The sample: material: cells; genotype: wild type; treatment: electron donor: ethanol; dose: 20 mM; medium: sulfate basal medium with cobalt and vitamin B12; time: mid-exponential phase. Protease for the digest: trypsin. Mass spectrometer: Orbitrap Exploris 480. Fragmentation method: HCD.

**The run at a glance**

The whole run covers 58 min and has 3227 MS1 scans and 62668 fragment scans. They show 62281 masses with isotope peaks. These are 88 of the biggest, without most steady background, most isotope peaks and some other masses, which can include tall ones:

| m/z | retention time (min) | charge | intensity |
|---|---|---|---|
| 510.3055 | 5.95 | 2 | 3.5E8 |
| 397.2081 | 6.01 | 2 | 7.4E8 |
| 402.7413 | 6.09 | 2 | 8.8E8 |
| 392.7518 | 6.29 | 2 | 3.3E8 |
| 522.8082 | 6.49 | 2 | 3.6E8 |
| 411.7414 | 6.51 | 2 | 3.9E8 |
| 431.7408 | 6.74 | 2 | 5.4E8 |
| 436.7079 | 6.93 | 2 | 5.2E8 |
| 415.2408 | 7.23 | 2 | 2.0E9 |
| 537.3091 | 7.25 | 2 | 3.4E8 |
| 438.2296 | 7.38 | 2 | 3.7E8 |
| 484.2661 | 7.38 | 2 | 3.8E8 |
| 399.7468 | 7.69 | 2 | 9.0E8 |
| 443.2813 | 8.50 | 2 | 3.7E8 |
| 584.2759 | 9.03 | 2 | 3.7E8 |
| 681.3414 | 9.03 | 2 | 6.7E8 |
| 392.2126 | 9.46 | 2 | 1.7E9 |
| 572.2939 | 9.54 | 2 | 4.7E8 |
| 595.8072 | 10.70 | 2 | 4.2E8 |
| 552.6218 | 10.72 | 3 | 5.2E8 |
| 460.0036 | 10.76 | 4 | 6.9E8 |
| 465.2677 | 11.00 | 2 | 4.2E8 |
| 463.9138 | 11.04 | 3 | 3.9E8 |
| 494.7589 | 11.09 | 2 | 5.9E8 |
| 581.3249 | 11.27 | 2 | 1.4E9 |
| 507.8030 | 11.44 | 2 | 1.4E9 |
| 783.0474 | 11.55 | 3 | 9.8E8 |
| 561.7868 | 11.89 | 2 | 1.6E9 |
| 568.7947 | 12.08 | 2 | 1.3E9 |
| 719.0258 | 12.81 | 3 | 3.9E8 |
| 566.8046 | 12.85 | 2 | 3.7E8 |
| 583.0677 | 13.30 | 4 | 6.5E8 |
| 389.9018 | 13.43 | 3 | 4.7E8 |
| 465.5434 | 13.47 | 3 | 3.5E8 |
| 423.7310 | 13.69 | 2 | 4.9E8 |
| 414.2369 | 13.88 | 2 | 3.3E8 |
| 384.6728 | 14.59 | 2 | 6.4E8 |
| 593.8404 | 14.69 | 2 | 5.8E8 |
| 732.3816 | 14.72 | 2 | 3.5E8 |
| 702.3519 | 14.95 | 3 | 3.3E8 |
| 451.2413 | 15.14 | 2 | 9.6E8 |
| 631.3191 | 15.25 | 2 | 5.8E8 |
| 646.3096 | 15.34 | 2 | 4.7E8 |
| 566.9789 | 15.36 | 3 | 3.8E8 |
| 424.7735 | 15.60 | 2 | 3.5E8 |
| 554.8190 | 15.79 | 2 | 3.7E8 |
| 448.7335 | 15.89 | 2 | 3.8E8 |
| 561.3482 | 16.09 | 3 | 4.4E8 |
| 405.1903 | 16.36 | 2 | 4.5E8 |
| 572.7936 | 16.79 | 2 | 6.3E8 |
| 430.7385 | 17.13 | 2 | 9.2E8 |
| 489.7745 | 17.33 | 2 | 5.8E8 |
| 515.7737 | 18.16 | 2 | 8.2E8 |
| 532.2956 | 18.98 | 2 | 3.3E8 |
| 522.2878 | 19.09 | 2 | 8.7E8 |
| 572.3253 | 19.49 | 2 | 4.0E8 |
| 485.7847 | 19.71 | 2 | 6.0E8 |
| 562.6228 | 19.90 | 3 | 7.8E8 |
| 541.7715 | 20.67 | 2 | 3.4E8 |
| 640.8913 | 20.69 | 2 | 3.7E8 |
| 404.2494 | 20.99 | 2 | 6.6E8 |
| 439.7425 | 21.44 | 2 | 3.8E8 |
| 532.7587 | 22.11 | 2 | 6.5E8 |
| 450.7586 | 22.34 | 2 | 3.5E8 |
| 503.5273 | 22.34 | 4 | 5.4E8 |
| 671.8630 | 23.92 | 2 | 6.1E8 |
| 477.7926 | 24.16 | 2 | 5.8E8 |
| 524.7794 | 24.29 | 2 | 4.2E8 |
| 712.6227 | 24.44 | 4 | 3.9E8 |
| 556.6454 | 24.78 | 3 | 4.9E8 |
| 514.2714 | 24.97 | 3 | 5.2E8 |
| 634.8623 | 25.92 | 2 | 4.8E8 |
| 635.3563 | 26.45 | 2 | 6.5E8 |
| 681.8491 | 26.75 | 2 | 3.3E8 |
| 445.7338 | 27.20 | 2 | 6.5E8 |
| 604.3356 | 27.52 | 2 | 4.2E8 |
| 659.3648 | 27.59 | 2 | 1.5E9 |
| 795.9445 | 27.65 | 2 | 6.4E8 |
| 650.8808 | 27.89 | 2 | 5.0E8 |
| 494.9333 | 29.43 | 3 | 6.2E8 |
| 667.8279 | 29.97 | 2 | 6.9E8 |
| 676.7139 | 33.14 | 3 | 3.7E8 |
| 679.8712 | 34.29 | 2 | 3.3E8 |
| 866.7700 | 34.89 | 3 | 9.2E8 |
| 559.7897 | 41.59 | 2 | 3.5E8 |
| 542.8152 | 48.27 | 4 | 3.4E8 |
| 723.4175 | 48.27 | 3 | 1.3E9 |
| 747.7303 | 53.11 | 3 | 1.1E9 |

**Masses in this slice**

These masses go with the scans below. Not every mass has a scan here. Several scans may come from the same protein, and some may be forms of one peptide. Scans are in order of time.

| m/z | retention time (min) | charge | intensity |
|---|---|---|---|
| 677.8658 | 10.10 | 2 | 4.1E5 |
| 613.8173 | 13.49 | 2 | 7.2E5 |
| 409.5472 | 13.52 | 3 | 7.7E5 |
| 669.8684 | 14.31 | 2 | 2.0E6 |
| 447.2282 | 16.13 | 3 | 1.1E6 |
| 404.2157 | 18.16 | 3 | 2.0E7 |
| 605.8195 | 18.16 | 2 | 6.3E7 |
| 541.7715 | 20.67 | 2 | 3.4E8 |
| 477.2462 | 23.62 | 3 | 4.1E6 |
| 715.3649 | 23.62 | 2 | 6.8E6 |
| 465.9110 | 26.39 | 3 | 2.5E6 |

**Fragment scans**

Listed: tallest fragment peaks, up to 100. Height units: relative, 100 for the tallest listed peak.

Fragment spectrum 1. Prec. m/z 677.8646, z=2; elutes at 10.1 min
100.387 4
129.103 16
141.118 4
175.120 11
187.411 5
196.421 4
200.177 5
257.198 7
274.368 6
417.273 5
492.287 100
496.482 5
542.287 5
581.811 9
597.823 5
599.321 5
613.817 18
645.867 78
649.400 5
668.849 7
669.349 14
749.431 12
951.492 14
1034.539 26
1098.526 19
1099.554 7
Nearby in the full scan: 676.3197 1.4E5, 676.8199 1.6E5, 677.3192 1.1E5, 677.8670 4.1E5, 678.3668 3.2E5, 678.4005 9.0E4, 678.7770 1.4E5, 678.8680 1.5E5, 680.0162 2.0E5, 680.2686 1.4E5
Marked peaks: 175.12 y1; 749.43 y6; 951.49 y8; 1098.53 y9; 613.82 y10^2; 257.20 b2; 645.87 parent-CH4SO^2; 668.85 parent-H2O^2; 669.35 parent-NH3^2
Match: KKM[Oxidation]SDYAVQLR
Estimated confidence: confident

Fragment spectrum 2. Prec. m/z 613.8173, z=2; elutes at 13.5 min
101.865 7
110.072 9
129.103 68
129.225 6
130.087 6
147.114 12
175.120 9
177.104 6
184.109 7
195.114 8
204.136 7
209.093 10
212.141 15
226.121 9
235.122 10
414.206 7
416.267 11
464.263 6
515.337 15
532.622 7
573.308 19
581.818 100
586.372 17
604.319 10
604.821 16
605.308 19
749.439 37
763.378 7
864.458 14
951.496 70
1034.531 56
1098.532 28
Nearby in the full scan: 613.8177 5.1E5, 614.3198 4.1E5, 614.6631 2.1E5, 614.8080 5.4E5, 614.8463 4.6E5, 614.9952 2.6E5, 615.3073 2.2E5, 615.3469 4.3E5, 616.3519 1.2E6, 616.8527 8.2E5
Against scan 1, this peptide measures about 128.09 Da lighter. Shared peaks include that scan's y1, y6, y8 and y9.
Marked peaks: 175.12 y1; 416.27 y3; 515.34 y4; 586.37 y5; 749.44 y6; 864.46 y7; 951.50 y8; 1098.53 y9; 1034.53 y9-CH4SO; 212.14 b2-CH4SO; 581.82 parent-CH4SO^2; 604.82 parent-H2O^2; 605.31 parent-NH3^2
Match: KM[Oxidation]SDYAVQLR
Estimated confidence: confident

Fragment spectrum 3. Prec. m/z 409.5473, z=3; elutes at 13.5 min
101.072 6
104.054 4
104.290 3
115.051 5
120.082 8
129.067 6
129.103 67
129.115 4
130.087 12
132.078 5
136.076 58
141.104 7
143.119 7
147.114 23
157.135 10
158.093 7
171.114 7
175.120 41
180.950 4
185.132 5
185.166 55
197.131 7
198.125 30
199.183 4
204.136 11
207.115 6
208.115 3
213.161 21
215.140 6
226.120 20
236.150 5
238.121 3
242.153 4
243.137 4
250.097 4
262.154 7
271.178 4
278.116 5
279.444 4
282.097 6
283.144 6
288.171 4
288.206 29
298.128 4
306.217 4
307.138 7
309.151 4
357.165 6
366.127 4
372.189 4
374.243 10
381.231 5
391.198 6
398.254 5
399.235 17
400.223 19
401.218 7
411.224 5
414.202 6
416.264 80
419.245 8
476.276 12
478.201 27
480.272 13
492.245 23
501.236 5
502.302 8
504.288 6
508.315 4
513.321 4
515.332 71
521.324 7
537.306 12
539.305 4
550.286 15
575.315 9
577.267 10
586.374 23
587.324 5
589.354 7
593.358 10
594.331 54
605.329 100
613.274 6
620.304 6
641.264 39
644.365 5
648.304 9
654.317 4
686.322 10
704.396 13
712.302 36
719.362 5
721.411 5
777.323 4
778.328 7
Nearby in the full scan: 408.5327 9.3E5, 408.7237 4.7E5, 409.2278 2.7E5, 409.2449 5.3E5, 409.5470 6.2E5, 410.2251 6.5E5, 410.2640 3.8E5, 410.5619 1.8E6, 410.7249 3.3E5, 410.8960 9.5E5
The same neutral mass as scan 2, at another charge and at about the same time. Shared peaks include that scan's y1, y3, y4 and y5.
Marked peaks: 175.12 y1; 288.21 y2; 416.26 y3; 515.33 y4; 586.37 y5; 478.20 b4; 641.26 b5; 712.30 b6; 158.09 y1-NH3; 271.18 y2-NH3; 398.25 y3-H2O; 399.24 y3-NH3; 414.20 b4-CH4SO; 577.27 b5-CH4SO; 648.30 b6-CH4SO; 101.07 Imm-Q; 104.05 Imm-M; 129.12 Imm-R; 136.08 Imm-Y
Match: KM[Oxidation]SDYAVQLR
Estimated confidence: confident

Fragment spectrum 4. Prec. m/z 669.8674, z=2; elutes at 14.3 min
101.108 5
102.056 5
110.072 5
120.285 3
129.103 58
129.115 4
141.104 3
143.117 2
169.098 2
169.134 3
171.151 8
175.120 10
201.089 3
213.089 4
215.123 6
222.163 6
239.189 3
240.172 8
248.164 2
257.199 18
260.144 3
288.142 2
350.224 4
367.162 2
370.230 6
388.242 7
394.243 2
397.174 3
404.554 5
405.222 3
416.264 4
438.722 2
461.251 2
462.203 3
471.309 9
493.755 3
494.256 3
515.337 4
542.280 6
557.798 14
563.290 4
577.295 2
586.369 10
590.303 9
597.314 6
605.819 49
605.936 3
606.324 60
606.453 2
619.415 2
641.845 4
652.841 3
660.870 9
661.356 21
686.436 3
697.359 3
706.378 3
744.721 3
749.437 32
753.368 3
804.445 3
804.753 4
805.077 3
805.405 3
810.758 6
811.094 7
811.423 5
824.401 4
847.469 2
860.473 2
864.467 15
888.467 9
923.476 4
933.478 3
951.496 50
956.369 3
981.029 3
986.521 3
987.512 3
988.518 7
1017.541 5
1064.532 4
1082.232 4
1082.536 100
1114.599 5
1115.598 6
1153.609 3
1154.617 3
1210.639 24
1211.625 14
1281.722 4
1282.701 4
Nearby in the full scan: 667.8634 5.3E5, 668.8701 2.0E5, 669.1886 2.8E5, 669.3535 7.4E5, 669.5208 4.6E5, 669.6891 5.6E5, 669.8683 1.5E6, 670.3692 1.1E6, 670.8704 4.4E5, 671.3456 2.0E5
Against scan 1, the neutral mass is about 15.99 Da lighter. Shared peaks include scan 1's b2, y1, y6 and y8. Shifted by that mass, divided by the ion's charge: scan 1's y9 to 1082.54, y10^2 to 605.82.
Marked peaks: 175.12 y1; 416.26 y3; 515.34 y4; 586.37 y5; 749.44 y6; 864.47 y7; 951.50 y8; 1082.54 y9; 1210.64 y10; 605.82 y10^2; 257.20 b2; 388.24 b3; 590.30 b5; 753.37 b6; 824.40 b7; 923.48 b8; 933.48 y8-H2O; 1064.53 y9-H2O; 597.31 y10-NH3^2; 239.19 b2-H2O; 240.17 b2-NH3; 370.23 b3-H2O; 101.11 a1; 660.87 parent-H2O^2; 661.36 parent-NH3^2; 260.14 internal KM; 462.20 internal KMSD; 129.12 Imm-R; 606.32 y10^2 M+1
Match: KKMSDYAVQLR
Estimated confidence: confident

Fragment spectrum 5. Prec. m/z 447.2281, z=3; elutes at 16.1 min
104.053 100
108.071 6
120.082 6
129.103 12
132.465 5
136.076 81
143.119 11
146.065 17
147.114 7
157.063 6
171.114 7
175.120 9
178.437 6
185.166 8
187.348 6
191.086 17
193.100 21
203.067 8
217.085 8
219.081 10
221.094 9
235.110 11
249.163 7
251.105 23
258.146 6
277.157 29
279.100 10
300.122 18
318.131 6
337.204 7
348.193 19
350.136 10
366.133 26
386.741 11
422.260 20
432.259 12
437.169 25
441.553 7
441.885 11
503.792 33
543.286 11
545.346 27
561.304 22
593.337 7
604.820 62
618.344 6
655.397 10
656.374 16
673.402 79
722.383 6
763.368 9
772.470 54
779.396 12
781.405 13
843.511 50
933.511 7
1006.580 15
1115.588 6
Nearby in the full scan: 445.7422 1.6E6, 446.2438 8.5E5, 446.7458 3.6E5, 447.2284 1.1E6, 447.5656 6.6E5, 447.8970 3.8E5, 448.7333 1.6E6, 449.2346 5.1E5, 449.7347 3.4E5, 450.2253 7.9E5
Marked peaks: 147.11 y1; 432.26 y3; 545.35 y4; 673.40 y5; 337.20 y5^2; 772.47 y6; 386.74 y6^2; 843.51 y7; 422.26 y7^2; 1006.58 y8; 503.79 y8^2; 561.30 y9^2; 604.82 y10^2; 219.08 b2; 129.10 y1-H2O; 258.15 y2-H2O; 655.40 y5-H2O; 656.37 y5-NH3; 191.09 a2; 441.55 parent-NH3^3; 143.12 internal AV-CO; 171.11 internal AV; 203.07 internal SD; 235.11 internal YA; 251.11 internal DY-CO; 279.10 internal DY; 350.14 internal DYA; 366.13 internal SDY; 437.17 internal SDYA; 104.05 Imm-M; 136.08 Imm-Y
Match: MSDYAVQLREK
Estimated confidence: fairly confident

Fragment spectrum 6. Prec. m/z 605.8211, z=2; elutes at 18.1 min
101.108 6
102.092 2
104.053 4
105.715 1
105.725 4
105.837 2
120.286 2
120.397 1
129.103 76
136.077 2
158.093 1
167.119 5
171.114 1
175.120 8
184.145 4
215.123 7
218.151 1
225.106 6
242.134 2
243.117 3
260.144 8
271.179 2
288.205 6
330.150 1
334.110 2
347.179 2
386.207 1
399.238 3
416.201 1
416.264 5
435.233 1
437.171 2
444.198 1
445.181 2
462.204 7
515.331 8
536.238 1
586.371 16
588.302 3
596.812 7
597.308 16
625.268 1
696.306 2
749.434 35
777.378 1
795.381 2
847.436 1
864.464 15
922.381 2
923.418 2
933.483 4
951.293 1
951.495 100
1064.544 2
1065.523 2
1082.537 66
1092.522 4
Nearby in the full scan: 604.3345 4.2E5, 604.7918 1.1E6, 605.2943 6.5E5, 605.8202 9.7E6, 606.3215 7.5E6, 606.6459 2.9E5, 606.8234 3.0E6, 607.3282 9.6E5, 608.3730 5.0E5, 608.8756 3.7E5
Compared with scan 2, the neutral mass is about 15.99 Da lighter. The peaks in common include that scan's y1, y3, y4, y5, y6, y7 and y8. Shifted by that mass: scan 2's y9 to 1082.54.
Marked peaks: 175.12 y1; 288.21 y2; 416.26 y3; 515.33 y4; 586.37 y5; 749.43 y6; 864.46 y7; 951.50 y8; 1082.54 y9; 260.14 b2; 347.18 b3; 462.20 b4; 625.27 b5; 696.31 b6; 795.38 b7; 158.09 y1-NH3; 271.18 y2-NH3; 399.24 y3-NH3; 847.44 y7-NH3; 933.48 y8-H2O; 242.13 b2-H2O; 243.12 b2-NH3; 330.15 b3-NH3; 444.20 b4-H2O; 445.18 b4-NH3; 101.11 a1; 596.81 parent-H2O^2; 597.31 parent-NH3^2; 171.11 internal AV; 334.11 internal MSD; 437.17 internal SDYA; 104.05 Imm-M; 136.08 Imm-Y
Match: KMSDYAVQLR
Estimated confidence: confident

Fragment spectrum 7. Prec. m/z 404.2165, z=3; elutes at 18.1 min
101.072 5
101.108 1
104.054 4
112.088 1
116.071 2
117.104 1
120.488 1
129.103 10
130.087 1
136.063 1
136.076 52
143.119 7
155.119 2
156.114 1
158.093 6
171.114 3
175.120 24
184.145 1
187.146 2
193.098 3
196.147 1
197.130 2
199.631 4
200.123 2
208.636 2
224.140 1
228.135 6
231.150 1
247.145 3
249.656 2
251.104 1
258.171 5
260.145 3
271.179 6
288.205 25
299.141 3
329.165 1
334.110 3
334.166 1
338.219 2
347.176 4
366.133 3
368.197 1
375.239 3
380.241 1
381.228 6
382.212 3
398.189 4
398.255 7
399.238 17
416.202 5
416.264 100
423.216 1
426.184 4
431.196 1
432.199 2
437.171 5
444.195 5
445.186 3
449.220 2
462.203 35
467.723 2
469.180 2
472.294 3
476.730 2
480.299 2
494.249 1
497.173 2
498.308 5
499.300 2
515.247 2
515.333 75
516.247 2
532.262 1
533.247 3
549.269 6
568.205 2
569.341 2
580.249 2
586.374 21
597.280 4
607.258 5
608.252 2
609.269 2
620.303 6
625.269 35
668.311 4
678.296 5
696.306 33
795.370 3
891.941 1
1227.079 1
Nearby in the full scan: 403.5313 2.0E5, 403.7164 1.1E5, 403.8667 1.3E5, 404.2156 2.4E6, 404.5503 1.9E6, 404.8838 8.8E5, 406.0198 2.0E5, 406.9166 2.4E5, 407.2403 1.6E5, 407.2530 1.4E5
Same neutral mass as scan 6, at another charge and at about the same time. The peaks in common include that scan's b5, b6, b7, y1, y2, y3, y4 and y5.
Marked peaks: 175.12 y1; 288.21 y2; 416.26 y3; 208.64 y3^2; 515.33 y4; 258.17 y4^2; 586.37 y5; 260.15 b2; 347.18 b3; 462.20 b4; 625.27 b5; 696.31 b6; 795.37 b7; 398.19 b7^2; 158.09 y1-NH3; 271.18 y2-NH3; 398.26 y3-H2O; 399.24 y3-NH3; 200.12 y3-NH3^2; 498.31 y4-NH3; 249.66 y4-NH3^2; 569.34 y5-NH3; 329.17 b3-H2O; 444.20 b4-H2O; 607.26 b5-H2O; 678.30 b6-H2O; 101.11 a1; 668.31 a6; 143.12 internal AV-CO; 171.11 internal AV; 228.14 internal VQ; 334.11 internal MSD; 366.13 internal SDY; 437.17 internal SDYA; 497.17 internal MSDY; 101.07 Imm-Q; 104.05 Imm-M; 112.09 Imm-R-NH3; 136.08 Imm-Y
Match: KMSDYAVQLR
Estimated confidence: confident

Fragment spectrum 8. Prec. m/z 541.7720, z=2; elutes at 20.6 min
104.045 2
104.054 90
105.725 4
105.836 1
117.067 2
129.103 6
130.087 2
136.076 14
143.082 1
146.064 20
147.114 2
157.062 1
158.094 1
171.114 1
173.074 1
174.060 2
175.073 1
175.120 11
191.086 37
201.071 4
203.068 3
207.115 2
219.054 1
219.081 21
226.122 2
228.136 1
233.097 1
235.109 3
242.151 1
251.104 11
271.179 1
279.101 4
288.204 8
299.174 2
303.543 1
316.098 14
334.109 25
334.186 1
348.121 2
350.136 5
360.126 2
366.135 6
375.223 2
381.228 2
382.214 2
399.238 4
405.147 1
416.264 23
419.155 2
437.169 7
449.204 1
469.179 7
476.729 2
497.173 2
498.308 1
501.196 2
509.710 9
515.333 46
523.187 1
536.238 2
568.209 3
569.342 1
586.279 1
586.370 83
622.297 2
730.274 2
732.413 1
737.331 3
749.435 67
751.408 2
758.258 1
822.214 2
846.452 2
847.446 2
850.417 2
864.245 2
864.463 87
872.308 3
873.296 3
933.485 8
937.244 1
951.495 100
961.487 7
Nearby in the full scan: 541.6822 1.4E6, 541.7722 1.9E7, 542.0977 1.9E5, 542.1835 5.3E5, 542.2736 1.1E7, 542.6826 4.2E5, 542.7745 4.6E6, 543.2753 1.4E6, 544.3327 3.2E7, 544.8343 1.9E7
Against scan 6, the neutral mass is about 128.10 Da lighter. Shared peaks include that scan's y1, y2, y3, y4, y5, y6, y7 and y8. Moved by the same mass: scan 6's b3 to 219.08 (b2 here), b4 to 334.11 (b3 here), b5 to 497.17 (b4 here), b6 to 568.21 (b5 here).
Marked peaks: 175.12 y1; 288.20 y2; 416.26 y3; 515.33 y4; 586.37 y5; 749.44 y6; 375.22 y6^2; 864.46 y7; 951.50 y8; 219.08 b2; 334.11 b3; 497.17 b4; 568.21 b5; 158.09 y1-NH3; 271.18 y2-NH3; 399.24 y3-NH3; 498.31 y4-NH3; 569.34 y5-NH3; 732.41 y6-NH3; 846.45 y7-H2O; 933.49 y8-H2O; 201.07 b2-H2O; 316.10 b3-H2O; 191.09 a2; 469.18 a4; 171.11 internal AV; 175.07 internal SD-CO; 203.07 internal SD; 207.12 internal YA-CO; 228.14 internal VQ; 235.11 internal YA; 242.15 internal QL; 251.10 internal DY-CO; 279.10 internal DY; 299.17 internal AVQ; 348.12 internal SDY-H2O; 350.14 internal DYA; 366.14 internal SDY; 437.17 internal SDYA; 449.20 internal DYAV; 104.05 Imm-M; 136.08 Imm-Y
Match: MSDYAVQLR
Estimated confidence: confident

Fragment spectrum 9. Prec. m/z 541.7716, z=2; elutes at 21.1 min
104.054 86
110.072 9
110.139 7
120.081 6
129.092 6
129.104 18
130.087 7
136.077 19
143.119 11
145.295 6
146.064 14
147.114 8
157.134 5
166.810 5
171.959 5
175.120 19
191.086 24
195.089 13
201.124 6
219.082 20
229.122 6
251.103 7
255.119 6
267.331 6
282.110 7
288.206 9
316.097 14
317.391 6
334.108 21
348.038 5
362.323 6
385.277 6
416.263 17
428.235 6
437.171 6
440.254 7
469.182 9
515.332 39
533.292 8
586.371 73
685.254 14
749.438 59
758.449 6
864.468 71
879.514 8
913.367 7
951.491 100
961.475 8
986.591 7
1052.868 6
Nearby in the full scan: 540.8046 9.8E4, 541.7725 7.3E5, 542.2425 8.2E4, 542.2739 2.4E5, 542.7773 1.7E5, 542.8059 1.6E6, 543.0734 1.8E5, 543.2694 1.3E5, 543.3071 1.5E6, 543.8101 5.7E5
Same precursor as scan 8. The peaks in common include scan 8's y1, y2, y3, y4, y5, y6, y7 and y8.
Marked peaks: 175.12 y1; 288.21 y2; 416.26 y3; 515.33 y4; 586.37 y5; 749.44 y6; 864.47 y7; 951.49 y8; 219.08 b2; 334.11 b3; 316.10 b3-H2O; 191.09 a2; 437.17 internal SDYA; 104.05 Imm-M; 136.08 Imm-Y
Match: MSDYAVQLR
Estimated confidence: confident

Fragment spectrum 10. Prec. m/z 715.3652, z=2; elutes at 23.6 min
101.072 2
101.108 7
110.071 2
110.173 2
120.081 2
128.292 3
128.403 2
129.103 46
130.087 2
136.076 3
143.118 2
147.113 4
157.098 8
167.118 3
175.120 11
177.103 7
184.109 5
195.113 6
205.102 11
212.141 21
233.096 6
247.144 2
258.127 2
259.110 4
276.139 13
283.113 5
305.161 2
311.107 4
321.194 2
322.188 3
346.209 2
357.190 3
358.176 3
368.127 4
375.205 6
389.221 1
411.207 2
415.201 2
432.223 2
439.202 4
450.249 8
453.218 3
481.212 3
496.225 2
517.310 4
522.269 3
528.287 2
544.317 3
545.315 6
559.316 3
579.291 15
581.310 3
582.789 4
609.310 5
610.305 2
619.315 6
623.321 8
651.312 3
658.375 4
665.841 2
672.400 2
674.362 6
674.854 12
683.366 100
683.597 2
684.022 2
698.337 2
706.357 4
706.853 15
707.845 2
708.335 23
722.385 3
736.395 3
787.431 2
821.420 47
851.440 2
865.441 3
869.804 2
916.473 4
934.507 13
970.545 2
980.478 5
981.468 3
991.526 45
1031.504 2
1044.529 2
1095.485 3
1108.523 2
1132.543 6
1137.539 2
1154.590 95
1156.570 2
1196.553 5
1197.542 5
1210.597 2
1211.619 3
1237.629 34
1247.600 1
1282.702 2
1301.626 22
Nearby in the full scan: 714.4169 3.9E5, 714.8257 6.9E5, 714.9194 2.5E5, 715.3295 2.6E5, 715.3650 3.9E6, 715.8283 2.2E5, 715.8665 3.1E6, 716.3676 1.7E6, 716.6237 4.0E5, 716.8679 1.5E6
Marked peaks: 175.12 y1; 322.19 y2; 450.25 y3; 579.29 y4; 708.34 y5; 821.42 y6; 934.51 y7; 991.53 y8; 1154.59 y9; 1301.63 y10; 651.31 y10^2; 276.14 b2; 439.20 b3; 496.23 b4; 609.31 b5; 305.16 b5^2; 851.44 b7; 980.48 b8; 1237.63 y10-CH4SO; 619.32 y10-CH4SO^2; 212.14 b2-CH4SO; 258.13 b2-H2O; 259.11 b2-NH3; 375.21 b3-CH4SO; 432.22 b4-CH4SO; 545.32 b5-CH4SO; 101.11 a1; 683.37 parent-CH4SO^2; 706.36 parent-H2O^2; 706.85 parent-NH3^2; 283.11 internal M[Oxidation]Y-CO; 311.11 internal M[Oxidation]Y; 368.13 internal M[Oxidation]YG; 481.21 internal M[Oxidation]YGI; 101.07 Imm-Q; 120.08 Imm-F; 136.08 Imm-Y
Match: KM[Oxidation]YGILEEQFR
Estimated confidence: confident

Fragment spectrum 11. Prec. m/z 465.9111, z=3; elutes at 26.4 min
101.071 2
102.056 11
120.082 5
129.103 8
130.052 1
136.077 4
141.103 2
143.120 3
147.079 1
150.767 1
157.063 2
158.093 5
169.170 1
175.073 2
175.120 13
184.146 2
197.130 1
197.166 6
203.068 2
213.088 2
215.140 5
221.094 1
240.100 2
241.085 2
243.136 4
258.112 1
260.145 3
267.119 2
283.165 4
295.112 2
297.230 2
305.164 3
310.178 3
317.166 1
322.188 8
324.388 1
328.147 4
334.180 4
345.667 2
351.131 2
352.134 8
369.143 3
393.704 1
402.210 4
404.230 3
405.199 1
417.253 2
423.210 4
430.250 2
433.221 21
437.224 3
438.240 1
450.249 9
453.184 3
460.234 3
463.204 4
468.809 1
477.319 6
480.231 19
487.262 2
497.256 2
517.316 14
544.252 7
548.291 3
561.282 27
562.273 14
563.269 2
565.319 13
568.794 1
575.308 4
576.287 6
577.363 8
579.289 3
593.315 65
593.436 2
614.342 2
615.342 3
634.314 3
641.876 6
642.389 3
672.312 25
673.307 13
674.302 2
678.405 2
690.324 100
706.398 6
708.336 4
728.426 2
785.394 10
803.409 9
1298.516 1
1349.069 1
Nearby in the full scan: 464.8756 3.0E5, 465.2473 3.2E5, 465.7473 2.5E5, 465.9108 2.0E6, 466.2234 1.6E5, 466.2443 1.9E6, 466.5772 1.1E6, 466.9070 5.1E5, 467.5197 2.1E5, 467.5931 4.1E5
Compared with scan 10, the neutral mass is about 34.00 Da lighter. The peaks in common include scan 10's y1, y2 and y3. Moved by the same mass, divided by the ion's charge: that scan's y10^2 to 634.31.
Marked peaks: 175.12 y1; 322.19 y2; 450.25 y3; 561.28 y4; 690.32 y5; 345.67 y5^2; 803.41 y6; 402.21 y6^2; 487.26 y8^2; 568.79 y9^2; 634.31 y10^2; 260.15 b2; 423.21 b3; 480.23 b4; 593.32 b5; 706.40 b6; 158.09 y1-NH3; 305.16 y2-NH3; 433.22 y3-NH3; 544.25 y4-NH3; 672.31 y5-H2O; 785.39 y6-H2O; 405.20 b3-H2O; 463.20 b4-NH3; 575.31 b5-H2O; 576.29 b5-NH3; 565.32 a5; 678.41 a6; 460.23 parent-NH3^3; 213.09 internal EE[Dehydrated]-CO; 215.14 internal LE-CO; 221.09 internal YG; 240.10 internal E[Dehydrated]Q; 241.09 internal EE[Dehydrated]; 243.14 internal LE; 267.12 internal MY-CO; 295.11 internal MY; 334.18 internal YGI; 351.13 internal EE[Dehydrated]Q-H2O; 352.13 internal MYG; 369.14 internal EE[Dehydrated]Q; 101.07 Imm-Q; 102.06 Imm-E; 120.08 Imm-F; 136.08 Imm-Y
Match: KMYGILEE[Dehydrated]QFR
Estimated confidence: leaning
Could also be: KMYGILE[Dehydrated]EQFR - doubtful

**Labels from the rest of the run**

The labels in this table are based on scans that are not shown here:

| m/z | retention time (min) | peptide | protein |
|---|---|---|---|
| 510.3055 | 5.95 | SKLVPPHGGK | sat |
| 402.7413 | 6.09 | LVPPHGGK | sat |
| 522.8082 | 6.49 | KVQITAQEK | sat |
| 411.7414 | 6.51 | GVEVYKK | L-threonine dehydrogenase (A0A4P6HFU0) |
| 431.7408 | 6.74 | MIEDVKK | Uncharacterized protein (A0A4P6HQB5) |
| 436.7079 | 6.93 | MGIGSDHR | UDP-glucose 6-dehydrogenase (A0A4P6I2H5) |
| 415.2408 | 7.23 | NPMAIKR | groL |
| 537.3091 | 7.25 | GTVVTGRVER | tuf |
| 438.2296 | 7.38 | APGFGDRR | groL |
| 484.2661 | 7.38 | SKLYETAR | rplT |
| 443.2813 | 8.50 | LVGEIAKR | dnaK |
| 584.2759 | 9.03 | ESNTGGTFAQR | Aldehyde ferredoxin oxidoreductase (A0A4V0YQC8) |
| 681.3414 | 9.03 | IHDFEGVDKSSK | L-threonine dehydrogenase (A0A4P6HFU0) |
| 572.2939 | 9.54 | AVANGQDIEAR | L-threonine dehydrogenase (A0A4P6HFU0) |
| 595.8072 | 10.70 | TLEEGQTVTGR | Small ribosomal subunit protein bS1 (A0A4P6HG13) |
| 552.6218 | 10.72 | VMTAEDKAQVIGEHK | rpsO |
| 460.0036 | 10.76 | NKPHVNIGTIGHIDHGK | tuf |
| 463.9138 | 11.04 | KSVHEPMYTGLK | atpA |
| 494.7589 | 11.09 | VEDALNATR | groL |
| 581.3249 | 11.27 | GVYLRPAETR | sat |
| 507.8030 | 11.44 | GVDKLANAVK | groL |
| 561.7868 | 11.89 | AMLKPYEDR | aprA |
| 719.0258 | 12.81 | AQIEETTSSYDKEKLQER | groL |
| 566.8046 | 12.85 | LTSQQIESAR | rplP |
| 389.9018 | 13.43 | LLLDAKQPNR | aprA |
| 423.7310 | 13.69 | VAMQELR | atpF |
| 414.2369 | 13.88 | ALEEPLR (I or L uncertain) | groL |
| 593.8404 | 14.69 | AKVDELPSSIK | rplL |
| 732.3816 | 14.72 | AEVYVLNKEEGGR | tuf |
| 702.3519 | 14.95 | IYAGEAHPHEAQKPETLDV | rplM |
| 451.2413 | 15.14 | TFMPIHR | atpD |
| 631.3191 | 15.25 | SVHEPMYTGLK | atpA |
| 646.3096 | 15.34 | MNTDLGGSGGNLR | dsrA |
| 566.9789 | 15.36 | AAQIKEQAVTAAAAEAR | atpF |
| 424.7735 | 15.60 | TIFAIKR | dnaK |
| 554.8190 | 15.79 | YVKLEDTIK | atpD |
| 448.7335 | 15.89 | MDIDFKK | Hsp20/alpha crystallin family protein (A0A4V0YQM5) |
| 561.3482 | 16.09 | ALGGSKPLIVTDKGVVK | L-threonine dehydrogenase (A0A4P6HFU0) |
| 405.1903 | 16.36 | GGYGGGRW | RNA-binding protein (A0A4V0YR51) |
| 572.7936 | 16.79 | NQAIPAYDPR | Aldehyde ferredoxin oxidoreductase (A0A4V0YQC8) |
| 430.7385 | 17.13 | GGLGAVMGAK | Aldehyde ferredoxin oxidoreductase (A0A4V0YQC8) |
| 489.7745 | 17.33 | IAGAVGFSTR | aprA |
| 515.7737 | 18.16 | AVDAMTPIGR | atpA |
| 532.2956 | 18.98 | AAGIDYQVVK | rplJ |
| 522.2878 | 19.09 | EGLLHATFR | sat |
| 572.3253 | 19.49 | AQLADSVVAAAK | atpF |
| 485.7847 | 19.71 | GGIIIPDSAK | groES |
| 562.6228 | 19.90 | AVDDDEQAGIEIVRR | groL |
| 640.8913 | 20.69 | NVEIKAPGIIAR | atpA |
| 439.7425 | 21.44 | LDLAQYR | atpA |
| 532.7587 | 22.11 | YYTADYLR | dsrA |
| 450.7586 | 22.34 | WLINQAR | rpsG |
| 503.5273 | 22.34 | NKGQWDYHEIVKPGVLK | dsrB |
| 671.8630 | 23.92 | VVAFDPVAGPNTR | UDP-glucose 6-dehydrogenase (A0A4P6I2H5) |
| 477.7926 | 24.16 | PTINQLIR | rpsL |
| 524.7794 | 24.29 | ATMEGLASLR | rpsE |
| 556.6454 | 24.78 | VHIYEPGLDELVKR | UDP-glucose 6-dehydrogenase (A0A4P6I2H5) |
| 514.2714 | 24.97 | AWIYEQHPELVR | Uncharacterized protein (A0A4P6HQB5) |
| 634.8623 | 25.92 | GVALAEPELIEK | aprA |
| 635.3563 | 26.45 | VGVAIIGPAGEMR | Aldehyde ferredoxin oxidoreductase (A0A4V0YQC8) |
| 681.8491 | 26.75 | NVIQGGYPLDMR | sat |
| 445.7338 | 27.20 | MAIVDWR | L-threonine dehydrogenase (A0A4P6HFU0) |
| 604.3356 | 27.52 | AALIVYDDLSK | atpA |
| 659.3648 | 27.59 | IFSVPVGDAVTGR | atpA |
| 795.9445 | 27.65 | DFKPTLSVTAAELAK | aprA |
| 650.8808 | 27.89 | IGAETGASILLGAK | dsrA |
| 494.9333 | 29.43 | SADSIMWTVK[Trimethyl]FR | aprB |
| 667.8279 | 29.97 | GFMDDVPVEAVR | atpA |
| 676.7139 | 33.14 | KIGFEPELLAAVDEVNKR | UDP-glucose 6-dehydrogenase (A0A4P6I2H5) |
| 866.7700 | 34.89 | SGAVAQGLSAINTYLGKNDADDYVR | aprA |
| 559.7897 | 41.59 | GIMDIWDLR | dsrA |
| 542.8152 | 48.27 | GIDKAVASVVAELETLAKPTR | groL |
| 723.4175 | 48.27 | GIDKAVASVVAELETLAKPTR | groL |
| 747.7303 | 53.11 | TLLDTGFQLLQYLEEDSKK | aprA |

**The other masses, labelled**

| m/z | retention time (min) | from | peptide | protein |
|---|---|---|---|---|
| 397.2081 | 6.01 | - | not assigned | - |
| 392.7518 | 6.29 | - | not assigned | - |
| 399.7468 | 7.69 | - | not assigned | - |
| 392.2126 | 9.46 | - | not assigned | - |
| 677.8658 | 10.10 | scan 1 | KKM[Oxidation]SDYAVQLR | rpsD |
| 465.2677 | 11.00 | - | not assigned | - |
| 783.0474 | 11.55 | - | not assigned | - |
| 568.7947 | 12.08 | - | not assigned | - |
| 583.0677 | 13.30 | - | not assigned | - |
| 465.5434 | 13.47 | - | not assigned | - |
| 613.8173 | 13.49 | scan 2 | KM[Oxidation]SDYAVQLR | rpsD |
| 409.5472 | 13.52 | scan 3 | KM[Oxidation]SDYAVQLR | rpsD |
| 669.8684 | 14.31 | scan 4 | KKMSDYAVQLR | rpsD |
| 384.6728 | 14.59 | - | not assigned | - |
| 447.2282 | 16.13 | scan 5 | MSDYAVQLREK | rpsD |
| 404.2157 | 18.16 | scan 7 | KMSDYAVQLR | rpsD |
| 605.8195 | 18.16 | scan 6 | KMSDYAVQLR | rpsD |
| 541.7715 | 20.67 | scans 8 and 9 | MSDYAVQLR | rpsD |
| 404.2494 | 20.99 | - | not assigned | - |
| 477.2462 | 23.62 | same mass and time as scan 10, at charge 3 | KM[Oxidation]YGILEEQFR | rpsD |
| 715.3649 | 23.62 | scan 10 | KM[Oxidation]YGILEEQFR | rpsD |
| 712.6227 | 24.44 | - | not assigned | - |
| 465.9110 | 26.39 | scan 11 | KMYGILEE[Dehydrated]QFR (site uncertain) | rpsD |
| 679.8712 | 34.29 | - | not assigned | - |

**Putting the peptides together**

- Scans 1, 2, 3, 4, 5, 6, 7, 8, 9, 10 and 11: 5 peptides of Small ribosomal subunit protein uS4 (rpsD, A0A4P6HSP9, Solidesulfovibrio carbinolicus). These scans cover residues 48-60 and 65-75 of its 208 residues.